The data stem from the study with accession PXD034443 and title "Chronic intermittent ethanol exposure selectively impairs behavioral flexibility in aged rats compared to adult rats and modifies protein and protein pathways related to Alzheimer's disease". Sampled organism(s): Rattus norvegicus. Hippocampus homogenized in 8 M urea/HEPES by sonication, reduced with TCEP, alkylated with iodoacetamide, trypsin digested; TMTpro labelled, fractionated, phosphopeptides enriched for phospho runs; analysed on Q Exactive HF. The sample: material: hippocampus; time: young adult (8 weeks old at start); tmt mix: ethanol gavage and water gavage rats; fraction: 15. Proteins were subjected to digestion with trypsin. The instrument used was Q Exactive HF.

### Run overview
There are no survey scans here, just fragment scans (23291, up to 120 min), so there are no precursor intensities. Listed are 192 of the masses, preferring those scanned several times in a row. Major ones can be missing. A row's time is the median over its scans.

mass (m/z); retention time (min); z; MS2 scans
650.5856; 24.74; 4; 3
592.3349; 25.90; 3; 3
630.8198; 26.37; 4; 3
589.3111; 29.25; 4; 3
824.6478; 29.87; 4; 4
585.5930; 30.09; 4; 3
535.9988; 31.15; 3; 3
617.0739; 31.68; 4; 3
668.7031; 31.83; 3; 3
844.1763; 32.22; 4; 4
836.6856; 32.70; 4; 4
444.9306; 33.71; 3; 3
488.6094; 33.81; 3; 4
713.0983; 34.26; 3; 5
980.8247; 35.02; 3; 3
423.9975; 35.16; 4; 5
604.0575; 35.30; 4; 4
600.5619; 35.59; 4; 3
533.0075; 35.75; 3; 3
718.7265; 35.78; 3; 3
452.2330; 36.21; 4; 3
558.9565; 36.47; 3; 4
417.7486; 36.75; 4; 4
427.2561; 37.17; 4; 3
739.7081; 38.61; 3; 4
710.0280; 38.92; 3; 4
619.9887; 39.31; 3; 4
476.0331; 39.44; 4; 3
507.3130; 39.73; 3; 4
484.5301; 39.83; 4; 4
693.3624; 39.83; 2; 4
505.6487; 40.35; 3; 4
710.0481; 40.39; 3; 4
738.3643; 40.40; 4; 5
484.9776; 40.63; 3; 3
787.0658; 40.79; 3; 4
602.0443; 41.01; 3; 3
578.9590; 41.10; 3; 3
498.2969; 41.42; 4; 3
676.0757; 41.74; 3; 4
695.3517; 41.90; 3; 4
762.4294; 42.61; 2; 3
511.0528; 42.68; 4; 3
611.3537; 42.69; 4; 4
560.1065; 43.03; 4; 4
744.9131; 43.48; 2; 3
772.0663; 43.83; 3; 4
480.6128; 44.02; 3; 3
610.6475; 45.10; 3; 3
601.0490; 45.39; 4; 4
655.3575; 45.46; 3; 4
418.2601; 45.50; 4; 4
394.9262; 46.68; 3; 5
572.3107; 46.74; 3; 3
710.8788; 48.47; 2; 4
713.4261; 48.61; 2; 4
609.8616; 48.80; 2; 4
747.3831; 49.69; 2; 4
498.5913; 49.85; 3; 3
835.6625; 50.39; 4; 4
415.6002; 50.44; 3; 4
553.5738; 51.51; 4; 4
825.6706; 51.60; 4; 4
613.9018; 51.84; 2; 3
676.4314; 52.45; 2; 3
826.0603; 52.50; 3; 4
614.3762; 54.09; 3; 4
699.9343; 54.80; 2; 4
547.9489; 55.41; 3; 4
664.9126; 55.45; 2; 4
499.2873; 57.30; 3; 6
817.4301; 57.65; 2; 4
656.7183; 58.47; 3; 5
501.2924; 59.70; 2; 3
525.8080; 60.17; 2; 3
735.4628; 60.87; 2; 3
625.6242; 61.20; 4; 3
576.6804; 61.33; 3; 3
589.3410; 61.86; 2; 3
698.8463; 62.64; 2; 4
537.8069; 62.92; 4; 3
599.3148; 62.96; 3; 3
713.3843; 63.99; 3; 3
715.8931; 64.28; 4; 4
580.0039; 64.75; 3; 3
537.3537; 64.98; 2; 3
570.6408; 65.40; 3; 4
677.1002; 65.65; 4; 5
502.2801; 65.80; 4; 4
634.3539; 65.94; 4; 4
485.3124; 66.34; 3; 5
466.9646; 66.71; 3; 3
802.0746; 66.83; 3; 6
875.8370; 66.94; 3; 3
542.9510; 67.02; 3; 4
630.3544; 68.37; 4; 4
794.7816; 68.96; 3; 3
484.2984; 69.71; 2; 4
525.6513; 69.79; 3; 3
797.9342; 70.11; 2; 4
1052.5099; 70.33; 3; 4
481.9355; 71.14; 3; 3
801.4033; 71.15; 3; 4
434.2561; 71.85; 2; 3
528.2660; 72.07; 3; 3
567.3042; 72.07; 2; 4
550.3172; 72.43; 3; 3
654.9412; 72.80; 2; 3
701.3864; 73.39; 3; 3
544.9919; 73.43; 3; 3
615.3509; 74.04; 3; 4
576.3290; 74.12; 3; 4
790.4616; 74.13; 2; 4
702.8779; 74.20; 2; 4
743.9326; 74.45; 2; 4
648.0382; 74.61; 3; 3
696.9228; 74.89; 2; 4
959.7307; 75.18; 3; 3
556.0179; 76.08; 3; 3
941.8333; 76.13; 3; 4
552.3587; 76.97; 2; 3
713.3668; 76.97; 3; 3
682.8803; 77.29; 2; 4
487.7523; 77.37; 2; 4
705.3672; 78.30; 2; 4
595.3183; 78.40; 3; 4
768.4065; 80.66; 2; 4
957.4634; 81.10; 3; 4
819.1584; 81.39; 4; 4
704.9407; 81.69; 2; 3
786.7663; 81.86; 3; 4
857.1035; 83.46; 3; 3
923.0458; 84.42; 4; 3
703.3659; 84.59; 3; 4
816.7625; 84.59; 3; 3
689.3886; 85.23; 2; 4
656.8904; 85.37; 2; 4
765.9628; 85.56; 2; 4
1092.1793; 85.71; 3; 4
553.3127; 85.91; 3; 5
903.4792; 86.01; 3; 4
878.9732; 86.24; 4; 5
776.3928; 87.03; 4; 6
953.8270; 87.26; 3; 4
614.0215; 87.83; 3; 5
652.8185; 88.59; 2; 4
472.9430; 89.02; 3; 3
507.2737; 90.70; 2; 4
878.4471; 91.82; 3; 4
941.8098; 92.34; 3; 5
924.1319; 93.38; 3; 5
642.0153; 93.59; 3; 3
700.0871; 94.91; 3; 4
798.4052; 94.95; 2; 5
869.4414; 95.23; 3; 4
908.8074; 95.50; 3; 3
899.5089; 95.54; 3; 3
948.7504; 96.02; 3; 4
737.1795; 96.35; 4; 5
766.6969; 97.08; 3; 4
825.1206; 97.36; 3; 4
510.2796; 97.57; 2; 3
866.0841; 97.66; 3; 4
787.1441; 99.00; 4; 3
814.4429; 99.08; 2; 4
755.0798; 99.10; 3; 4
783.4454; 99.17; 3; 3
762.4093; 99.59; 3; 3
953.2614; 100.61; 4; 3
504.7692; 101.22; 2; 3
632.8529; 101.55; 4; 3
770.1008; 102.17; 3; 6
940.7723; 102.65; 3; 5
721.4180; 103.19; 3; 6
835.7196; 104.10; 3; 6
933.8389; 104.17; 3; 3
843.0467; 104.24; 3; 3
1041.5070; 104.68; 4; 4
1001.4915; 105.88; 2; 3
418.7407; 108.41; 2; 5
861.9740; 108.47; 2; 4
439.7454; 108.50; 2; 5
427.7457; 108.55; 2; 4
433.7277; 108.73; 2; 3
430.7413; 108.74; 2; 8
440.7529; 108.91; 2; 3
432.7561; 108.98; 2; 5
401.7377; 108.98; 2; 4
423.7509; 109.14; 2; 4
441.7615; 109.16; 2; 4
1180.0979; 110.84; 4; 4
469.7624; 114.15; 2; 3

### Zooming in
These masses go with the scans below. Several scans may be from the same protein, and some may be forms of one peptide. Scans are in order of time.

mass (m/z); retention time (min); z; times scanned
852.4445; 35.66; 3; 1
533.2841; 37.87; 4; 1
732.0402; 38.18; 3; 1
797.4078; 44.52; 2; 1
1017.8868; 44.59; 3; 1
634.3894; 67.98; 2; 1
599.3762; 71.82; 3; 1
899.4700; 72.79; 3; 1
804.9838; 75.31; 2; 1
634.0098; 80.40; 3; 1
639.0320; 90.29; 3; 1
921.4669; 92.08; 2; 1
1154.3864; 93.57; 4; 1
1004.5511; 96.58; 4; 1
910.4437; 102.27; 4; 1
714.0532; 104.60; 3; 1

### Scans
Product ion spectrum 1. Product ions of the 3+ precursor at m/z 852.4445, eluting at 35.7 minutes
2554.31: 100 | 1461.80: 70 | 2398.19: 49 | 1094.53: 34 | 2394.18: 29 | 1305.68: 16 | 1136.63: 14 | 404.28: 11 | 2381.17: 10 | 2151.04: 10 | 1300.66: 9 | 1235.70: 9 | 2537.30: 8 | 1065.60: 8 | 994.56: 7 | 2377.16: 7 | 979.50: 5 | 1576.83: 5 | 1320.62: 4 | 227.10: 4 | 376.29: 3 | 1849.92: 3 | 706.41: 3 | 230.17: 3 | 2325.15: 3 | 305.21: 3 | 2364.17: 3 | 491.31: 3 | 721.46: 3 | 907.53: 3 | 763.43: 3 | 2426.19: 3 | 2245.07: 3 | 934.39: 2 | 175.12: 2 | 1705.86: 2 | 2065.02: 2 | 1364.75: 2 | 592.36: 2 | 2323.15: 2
Ions assigned: y1 175.12, y3 721.46, y5 907.53, y6 994.56, y7 1065.60, y8 1136.63, y9 1235.70, y10 1364.75, y11 1461.80, y12 1576.83, y13 1705.86, y15 1849.92, y17 2065.02, b1 404.28, b2 491.31, b3 592.36, b4 706.41, b5 763.43, b7 979.50, b8 1094.53, b10 1320.62, b18-17 2364.17, a1 376.29, int PE 227.10, tag ion 305.21
Sequences that fit:
* [TMTpro]-VSTNGSEDPEVAASGENK[TMTpro]R, 0.99

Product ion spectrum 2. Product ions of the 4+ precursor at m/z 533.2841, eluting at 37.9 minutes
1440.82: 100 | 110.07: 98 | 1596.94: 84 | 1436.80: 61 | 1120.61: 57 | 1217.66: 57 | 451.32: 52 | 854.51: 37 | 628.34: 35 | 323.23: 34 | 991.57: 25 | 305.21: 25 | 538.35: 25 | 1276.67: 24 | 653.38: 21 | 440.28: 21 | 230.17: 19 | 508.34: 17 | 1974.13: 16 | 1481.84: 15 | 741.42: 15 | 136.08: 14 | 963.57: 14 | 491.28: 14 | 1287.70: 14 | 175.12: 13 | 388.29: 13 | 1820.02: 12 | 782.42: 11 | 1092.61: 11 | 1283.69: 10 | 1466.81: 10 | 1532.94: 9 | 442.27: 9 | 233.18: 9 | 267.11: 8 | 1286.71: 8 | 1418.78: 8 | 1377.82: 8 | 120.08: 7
Ions assigned: y1 451.32, y2 538.35, y3 653.38, y4 782.42, b2 491.28, b3 628.34, b4 741.42, b5 854.51, b6 991.57, b7 1120.61, b8 1217.66, a6 963.57, a7 1092.61, int EH 267.11, immonium H 110.07, tag ion 305.21
Sequences that fit:
* [TMTpro]-GEHLLHEPMEDSK[TMTpro], 0.99

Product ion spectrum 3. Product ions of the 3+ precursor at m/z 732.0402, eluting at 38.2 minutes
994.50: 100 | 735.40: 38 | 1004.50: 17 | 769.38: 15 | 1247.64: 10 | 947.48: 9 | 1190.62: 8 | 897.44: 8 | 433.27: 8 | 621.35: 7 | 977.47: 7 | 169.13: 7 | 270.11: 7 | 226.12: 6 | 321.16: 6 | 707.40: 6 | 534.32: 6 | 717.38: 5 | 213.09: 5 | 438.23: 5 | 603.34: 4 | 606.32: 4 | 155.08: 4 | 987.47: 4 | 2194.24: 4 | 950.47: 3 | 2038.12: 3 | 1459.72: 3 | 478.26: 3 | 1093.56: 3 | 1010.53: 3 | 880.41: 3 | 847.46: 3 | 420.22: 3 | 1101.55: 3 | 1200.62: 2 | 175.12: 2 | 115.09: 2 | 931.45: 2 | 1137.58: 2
Ions assigned: y1 175.12, y4 478.26, y5 606.32, y6 769.38, y7 897.44, y8 994.50, y9 1093.56, y10 1190.62, y11 1247.64, y13 1459.72, b1 433.27, b2 534.32, b3 621.35, b4 735.40, b6 947.48, b7 1004.50, b8 1101.55, b9 1200.62, y7-17 880.41, y8-17 977.47, b3-18 603.34, b4-18 717.38, b7-17 987.47, a4 707.40, int GP 155.08, int PN[Deamidated] 213.09, int PQ 226.12, int PN[Deamidated]G 270.11
Sequences that fit:
* [TMTpro]-QTSNPN[Deamidated]GPVPQYQTTTR, 0.98

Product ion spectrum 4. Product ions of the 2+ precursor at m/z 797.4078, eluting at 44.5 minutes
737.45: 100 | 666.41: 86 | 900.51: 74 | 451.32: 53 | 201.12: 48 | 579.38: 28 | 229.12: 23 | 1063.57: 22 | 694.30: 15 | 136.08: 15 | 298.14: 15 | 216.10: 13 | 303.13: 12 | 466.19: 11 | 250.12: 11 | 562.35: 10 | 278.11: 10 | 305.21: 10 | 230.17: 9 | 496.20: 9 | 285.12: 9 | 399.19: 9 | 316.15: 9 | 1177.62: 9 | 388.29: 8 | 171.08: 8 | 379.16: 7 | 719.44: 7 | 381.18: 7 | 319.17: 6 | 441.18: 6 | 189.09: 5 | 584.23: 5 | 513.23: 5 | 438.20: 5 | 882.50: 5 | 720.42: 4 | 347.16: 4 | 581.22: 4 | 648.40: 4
Ions assigned: y1 451.32, y2 579.38, y3 666.41, y4 737.45, y5 900.51, y6 1063.57, y7 1177.62, b2 229.12, b3 316.15, b6 694.30, y2-17 562.35, y3-18 648.40, y4-18 719.44, y4-17 720.42, y5-18 882.50, b3-18 298.14, b4-18 399.19, b5-18 513.23, a2 201.12, int ST-18 171.08, int ST 189.09, int TN 216.10, int NY-28 250.12, int NY 278.11, int STN-18 285.12, int STN 303.13, int TNY 379.16, int NYY 441.18, int STNY 466.19, immonium Y 136.08, tag ion 305.21
Sequences that fit:
* DISTNYYASQK[TMTpro], 0.99

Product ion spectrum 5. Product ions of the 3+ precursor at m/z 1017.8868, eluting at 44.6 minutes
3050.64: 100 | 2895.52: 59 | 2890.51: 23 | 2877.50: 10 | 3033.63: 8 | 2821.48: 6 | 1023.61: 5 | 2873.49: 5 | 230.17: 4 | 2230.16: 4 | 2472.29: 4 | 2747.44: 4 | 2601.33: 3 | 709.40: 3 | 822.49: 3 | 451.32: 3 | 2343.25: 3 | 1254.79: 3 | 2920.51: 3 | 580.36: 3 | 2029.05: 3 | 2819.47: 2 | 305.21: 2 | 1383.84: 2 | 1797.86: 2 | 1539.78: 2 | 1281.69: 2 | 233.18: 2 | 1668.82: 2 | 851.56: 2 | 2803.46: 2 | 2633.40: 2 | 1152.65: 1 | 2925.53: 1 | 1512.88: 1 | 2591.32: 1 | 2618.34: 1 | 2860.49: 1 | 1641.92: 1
Ions assigned: y1 451.32, y2 580.36, y3 709.40, y4 822.49, y5 1254.79, y6 1383.84, y7 1512.88, y8 1641.92, y11 2029.05, y14 2633.40, b2 851.56, b4 1023.61, b5 1152.65, b6 1281.69, b8 1539.78, b9 1668.82, b10 1797.86, b11 2230.16, b12 2343.25, b13 2472.29, b14 2601.33, tag ion 305.21
Sequences that fit:
* [TMTpro]-NK[TMTpro]GDEEEEEEK[TMTpro]LEEK[TMTpro], 0.99

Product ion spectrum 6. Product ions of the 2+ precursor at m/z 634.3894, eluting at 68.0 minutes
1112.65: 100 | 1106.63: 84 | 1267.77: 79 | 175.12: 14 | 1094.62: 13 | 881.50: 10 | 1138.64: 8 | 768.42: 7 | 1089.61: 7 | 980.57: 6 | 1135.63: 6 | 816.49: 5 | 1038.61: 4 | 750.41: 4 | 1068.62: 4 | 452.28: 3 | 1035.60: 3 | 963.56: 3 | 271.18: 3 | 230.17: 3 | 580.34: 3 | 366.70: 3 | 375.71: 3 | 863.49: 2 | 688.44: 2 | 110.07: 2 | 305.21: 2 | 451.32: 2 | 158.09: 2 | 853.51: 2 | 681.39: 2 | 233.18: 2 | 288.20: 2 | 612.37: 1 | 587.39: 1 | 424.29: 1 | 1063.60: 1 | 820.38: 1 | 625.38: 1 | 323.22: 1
Ions assigned: y1 175.12, y2 288.20, y5 587.39, y6 688.44, y7 816.49, b1 452.28, b2 580.34, b3 681.39, b4 768.42, b5 881.50, b6 980.57, y1-17 158.09, y2-17 271.18, b4-18 750.41, b5-18 863.49, a1 424.29, a5 853.51, p-18(2+) 625.38, p 1267.77, tag ion 305.21
Sequences that fit:
* [TMTpro]-FQTSLVLR, 0.99

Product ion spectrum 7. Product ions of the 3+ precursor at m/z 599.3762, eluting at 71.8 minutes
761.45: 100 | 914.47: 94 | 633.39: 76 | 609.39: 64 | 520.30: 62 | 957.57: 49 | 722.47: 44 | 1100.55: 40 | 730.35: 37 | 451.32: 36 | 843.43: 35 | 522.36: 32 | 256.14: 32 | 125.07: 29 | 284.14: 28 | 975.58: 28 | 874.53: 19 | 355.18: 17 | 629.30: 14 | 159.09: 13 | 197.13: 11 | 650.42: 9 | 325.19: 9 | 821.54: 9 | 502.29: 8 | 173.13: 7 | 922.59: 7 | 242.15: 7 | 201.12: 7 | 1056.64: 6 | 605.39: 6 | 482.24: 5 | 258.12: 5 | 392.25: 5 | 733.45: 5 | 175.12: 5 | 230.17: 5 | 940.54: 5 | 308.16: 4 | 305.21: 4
Ions assigned: y1 451.32, y2 522.36, y3 609.39, y4 722.47, y5 821.54, y6 922.59, b1 392.25, b2 520.30, b3 633.39, b4 761.45, b5 874.53, b6 975.58, b2-18 502.29, b6-18 957.57, b7-18 1056.64, a3 605.39, a4 733.45, int TV-28 173.13, int TV 201.12, int QL 242.15, tag ion 305.21
Sequences that fit:
* [TMTpro]-SQLQITVISAK[TMTpro], 0.99

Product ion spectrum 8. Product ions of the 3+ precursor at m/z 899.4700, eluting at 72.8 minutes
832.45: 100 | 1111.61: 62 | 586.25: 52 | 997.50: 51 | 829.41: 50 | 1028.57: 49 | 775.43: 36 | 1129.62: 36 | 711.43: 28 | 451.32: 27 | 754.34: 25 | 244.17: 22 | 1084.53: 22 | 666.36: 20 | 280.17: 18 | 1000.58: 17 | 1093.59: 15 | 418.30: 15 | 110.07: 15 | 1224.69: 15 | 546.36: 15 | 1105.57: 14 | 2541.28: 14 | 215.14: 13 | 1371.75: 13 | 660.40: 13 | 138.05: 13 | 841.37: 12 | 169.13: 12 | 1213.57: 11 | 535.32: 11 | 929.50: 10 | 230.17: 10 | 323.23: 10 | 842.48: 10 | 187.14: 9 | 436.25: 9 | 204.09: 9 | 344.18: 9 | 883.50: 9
Ions assigned: y1 451.32, y3 711.43, y4 842.48, b1 436.25, b2 535.32, b3 666.36, b8 1105.57, immonium H 110.07
Sequences that fit:
* [TMTpro]-MVMPGGIDVHTHFQMPYK[TMTpro], 0.90

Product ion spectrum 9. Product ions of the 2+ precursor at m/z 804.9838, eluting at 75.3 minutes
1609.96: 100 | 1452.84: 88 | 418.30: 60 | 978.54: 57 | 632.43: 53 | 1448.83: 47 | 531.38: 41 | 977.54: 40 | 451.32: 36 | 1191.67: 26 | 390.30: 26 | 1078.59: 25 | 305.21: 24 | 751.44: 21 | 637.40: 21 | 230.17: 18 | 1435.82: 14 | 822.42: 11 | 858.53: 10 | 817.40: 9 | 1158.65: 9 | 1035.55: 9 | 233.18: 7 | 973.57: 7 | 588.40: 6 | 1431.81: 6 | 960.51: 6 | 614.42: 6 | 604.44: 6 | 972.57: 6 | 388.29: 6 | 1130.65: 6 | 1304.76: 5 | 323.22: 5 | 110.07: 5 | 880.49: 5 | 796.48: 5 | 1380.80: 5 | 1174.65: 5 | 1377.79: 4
Ions assigned: y1 451.32, y2 637.40, y3 751.44, y4 880.49, y5 977.54, y6 1078.59, y7 1191.67, b1 418.30, b2 531.38, b3 632.43, b5 858.53, b6 972.57, b7 1158.65, y5-17 960.51, b3-18 614.42, a1 390.30, a3 604.44, a7 1130.65, tag ion 305.21, b6 13C 973.57
Sequences that fit:
* [TMTpro]-ILTPENWK[TMTpro], 0.99

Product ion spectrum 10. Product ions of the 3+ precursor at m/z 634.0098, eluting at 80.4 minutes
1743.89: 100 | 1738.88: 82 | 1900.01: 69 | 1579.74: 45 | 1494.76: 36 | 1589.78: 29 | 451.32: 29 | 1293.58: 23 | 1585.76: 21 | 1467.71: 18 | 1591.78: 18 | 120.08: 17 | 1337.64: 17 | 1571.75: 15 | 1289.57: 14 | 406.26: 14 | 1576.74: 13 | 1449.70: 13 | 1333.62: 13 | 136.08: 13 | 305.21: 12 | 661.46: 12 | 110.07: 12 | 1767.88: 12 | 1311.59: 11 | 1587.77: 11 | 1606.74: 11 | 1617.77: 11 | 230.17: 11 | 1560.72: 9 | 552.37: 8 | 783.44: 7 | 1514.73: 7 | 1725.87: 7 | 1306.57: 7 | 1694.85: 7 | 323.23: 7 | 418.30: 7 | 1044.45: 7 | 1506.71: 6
Ions assigned: none
Sequences that fit: no confident match

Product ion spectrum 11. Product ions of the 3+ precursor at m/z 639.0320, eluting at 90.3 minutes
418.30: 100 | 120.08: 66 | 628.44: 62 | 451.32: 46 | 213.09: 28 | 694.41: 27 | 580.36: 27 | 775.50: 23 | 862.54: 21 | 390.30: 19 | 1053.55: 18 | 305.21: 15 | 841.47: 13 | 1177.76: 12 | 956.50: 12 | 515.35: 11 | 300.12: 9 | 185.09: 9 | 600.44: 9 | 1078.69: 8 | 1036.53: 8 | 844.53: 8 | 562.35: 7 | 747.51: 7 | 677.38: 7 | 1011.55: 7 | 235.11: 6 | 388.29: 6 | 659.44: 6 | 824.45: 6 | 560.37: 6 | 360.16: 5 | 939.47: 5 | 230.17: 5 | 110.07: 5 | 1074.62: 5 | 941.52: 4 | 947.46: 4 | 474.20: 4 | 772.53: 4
Ions assigned: y1 451.32, y2 580.36, y3 694.41, y4 841.47, y5 956.50, y6 1053.55, b1 418.30, b2 515.35, b3 628.44, b4 775.50, b5 862.54, b7 1074.62, y2-18 562.35, y3-17 677.38, y4-17 824.45, y5-17 939.47, y6-17 1036.53, b5-18 844.53, a1 390.30, a3 600.44, a4 747.51, int SP 185.09, int PD 213.09, int FS 235.11, int SPD 300.12, int PDF 360.16, int PDFN 474.20, immonium F 120.08, tag ion 305.21
Sequences that fit:
* [TMTpro]-IPLFSPDFNEK[TMTpro], 0.99

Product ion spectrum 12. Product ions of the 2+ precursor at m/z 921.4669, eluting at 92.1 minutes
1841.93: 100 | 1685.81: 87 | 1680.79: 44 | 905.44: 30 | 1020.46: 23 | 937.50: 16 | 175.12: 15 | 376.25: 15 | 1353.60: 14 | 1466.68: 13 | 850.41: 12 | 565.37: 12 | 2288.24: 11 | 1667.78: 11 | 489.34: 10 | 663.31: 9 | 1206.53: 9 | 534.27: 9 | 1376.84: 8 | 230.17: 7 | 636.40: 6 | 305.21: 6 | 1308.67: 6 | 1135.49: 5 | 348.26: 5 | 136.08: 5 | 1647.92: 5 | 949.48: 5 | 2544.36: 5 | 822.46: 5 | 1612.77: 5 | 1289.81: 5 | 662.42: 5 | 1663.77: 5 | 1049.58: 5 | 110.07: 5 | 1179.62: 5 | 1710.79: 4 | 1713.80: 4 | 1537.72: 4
Ions assigned: y1 175.12, y4 534.27, y5 663.31, y7 905.44, y8 1020.46, y9 1135.49, y10 1206.53, y11 1353.60, y12 1466.68, b1 376.25, b2 489.34, b3 636.40, b5 822.46, b6 937.50, b8 1179.62, b9 1308.67, a1 348.26, p 1841.93, tag ion 305.21
Sequences that fit:
* [TMTpro]-ALFADDIEEMVER, 0.99

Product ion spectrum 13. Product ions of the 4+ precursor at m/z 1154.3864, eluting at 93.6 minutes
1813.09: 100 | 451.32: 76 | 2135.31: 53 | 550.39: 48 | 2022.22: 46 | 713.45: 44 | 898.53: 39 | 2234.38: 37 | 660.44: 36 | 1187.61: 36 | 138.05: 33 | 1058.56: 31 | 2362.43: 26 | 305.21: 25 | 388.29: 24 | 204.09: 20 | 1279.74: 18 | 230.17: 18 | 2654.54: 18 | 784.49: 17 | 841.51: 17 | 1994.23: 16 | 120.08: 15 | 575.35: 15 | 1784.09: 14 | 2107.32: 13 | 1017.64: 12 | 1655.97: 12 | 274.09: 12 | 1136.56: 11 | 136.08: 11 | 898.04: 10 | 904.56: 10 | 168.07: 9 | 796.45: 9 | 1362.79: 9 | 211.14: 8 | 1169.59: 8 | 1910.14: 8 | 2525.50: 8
Ions assigned: y1 451.32, y2 550.39, y3 713.45, y4 784.49, y5 841.51, y6 898.53, y7 1058.56, y8 1187.61, b3 660.44, b5 904.56, b6 1017.64, b8 1279.74, b10 1813.09, b11 1910.14, y8-18 1169.59, b10-18(2+) 898.04, int PL 211.14, int FDTK[TMTpro] 796.45, immonium F 120.08, immonium Y 136.08, tag ion 305.21
Sequences that fit:
* LNK[TMTpro]PFLFDTK[TMTpro]PLIVQYEVNFQNGIEC[Carbamidomethyl]GGAYVK[TMTpro], 0.90

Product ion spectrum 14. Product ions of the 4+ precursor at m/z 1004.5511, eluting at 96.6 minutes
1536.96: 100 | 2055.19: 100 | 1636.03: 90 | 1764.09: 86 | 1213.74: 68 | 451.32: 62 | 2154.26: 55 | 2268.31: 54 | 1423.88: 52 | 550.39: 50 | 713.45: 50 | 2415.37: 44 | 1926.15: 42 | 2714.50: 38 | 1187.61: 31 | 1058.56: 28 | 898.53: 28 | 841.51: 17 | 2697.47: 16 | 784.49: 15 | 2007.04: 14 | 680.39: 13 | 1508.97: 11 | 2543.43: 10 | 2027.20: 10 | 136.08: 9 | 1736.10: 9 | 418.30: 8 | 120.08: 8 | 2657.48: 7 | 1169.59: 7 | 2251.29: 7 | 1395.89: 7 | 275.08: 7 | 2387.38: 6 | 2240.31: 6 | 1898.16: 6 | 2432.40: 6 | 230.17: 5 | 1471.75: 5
Compared with scan 13, the neutral mass is about 599.34 Da lighter. Recurring here: scan 13's y1, y2, y3, y4, y5, y6, y7 and y8. Moved by the same mass: scan 13's b6 to 418.30 (b1 here), b8 to 680.39 (b3 here), b10 to 1213.74 (b5 here).
Ions assigned: y1 451.32, y2 550.39, y3 713.45, y4 784.49, y5 841.51, y6 898.53, y7 1058.56, y8 1187.61, y11 1471.75, b1 418.30, b3 680.39, b5 1213.74, b7 1423.88, b8 1536.96, b9 1636.03, b10 1764.09, y8-18 1169.59, b14-18 2251.29, b18-18 2697.47, a7 1395.89, a8 1508.97, a10 1736.10, int C[Carbamidomethyl]GG 275.08, immonium F 120.08, immonium Y 136.08
Sequences that fit:
* [TMTpro]-LFDTK[TMTpro]PLIVQYEVNFQNGIEC[Carbamidomethyl]GGAYVK[TMTpro], 0.99

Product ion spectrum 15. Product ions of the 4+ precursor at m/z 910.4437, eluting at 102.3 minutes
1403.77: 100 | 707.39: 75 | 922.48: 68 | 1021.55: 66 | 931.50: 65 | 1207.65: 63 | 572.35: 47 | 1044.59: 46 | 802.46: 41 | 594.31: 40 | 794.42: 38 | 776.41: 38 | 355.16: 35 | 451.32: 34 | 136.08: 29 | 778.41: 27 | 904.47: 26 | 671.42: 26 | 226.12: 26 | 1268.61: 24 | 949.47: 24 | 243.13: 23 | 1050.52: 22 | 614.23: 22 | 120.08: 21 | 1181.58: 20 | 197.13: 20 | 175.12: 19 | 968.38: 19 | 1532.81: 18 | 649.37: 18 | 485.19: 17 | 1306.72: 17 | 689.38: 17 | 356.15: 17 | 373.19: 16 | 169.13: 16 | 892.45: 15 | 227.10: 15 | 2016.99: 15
Ions assigned: y1 175.12, y5 572.35, y6 671.42, y7 802.46, y8 931.50, y9 1044.59, y10 1207.65, y11 1306.72, y12 1403.77, y13 1532.81, y17 2016.99, b3 594.31, b4 707.39, b5 794.42, b6 922.48, b7 1021.55, b8 1181.58, b9 1268.61, b4-18 689.38, b5-18 776.41, b6-18 904.47, int PV-28 169.13, int PV 197.13, int PE 227.10, int IE 243.13, int PAAD 355.16, int PEE 356.15, int PEEE 485.19, int PEEEE 614.23, immonium Y 136.08
Sequences that fit:
* [TMTpro]-DSSLSQVC[Carbamidomethyl]SPAADPEEEEPVYIEMVGNILR, 0.99

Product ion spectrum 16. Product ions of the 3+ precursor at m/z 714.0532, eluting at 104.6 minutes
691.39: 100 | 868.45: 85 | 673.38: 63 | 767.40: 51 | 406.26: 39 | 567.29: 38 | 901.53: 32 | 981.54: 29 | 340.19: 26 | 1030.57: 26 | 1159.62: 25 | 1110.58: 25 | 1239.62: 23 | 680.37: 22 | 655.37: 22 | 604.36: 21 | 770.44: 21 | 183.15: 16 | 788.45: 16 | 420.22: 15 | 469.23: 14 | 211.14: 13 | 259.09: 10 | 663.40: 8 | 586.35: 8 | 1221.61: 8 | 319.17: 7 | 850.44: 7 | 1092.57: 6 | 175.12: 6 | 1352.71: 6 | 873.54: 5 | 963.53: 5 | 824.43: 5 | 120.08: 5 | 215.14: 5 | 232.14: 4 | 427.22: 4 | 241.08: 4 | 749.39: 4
Ions assigned: y1 175.12, y2 232.14, y3 319.17, y4 420.22, y5 567.29, y6 680.37, y7 767.40, y8 868.45, y9 981.54, y10 1110.58, y11 1239.62, y12 1352.71, b1 406.26, b3 604.36, b4 691.39, b5 788.45, b6 901.53, b7 1030.57, b8 1159.62, y7-18 749.39, y8-18 850.44, y9-18 963.53, y10-18 1092.57, y11-18 1221.61, b3-18 586.35, b4-18 673.38, b5-18 770.44, a4 663.40, a6 873.54, int PL-28 183.15, int PL 211.14, int LT 215.14, int EE-18 241.08, int EE 259.09, int PLE 340.19, int SPLE 427.22, int PLEE 469.23, immonium F 120.08
Sequences that fit:
* [TMTpro]-TPTSPLEELTSLFTSGR, 0.99

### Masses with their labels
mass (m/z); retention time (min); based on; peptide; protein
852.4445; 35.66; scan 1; [TMTpro]-VSTNGSEDPEVAASGENK[TMTpro]R; Itch
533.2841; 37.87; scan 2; [TMTpro]-GEHLLHEPMEDSK[TMTpro]; Utrn
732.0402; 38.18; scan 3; [TMTpro]-QTSNPN[Deamidated]GPVPQYQTTTR; Pkp4
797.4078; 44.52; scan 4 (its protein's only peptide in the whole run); DISTNYYASQK[TMTpro]; Hsp90b1 (rests on one peptide)
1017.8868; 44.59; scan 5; [TMTpro]-NK[TMTpro]GDEEEEEEK[TMTpro]LEEK[TMTpro]; Canx
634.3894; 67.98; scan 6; [TMTpro]-FQTSLVLR; Pkp4
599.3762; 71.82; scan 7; [TMTpro]-SQLQITVISAK[TMTpro]; Itch
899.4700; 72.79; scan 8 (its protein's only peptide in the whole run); [TMTpro]-MVMPGGIDVHTHFQMPYK[TMTpro]; Dpysl3 (rests on one peptide)
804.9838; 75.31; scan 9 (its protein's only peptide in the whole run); [TMTpro]-ILTPENWK[TMTpro]; Tk2 (rests on one peptide)
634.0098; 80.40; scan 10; unlabelled; -
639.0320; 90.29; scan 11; [TMTpro]-IPLFSPDFNEK[TMTpro]; Elac2
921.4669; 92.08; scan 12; [TMTpro]-ALFADDIEEMVER; Elac2
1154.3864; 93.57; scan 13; LNK[TMTpro]PFLFDTK[TMTpro]PLIVQYEVNFQNGIEC[Carbamidomethyl]GGAYVK[TMTpro]; Canx
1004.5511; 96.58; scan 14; [TMTpro]-LFDTK[TMTpro]PLIVQYEVNFQNGIEC[Carbamidomethyl]GGAYVK[TMTpro]; Canx
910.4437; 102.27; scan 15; [TMTpro]-DSSLSQVC[Carbamidomethyl]SPAADPEEEEPVYIEMVGNILR; Nyap2
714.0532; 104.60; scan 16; [TMTpro]-TPTSPLEELTSLFTSGR; Nyap2

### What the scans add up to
- Scans 1 and 7: 2 peptides of E3 ubiquitin-protein ligase (Itch, A0A0G2K9T1). These scans cover residues 18-28 and 175-193 of its 864 residues.
- Scans 3 and 6: 2 peptides of Plakophilin 4 (Pkp4, F1M2K6). These scans cover residues 250-266 and 639-646 of its 1146 residues.
- Scans 5, 13 and 14: 3 peptides of Calnexin (Canx, P35565). These scans cover residues 136-167 and 536-550 of its 591 residues.
- Scans 11 and 12: 2 peptides of Zinc phosphodiesterase ELAC protein 2 (Elac2, Q8CGS5). These scans cover residues 731-741 and 768-780 of its 827 residues.
- Scans 15 and 16: 2 peptides of Neuronal tyrosine-phosphorylated phosphoinositide-3-kinase adaptor 2 (Nyap2, A0A8I5ZK71). These scans cover residues 257-286 and 535-551 of its 749 residues.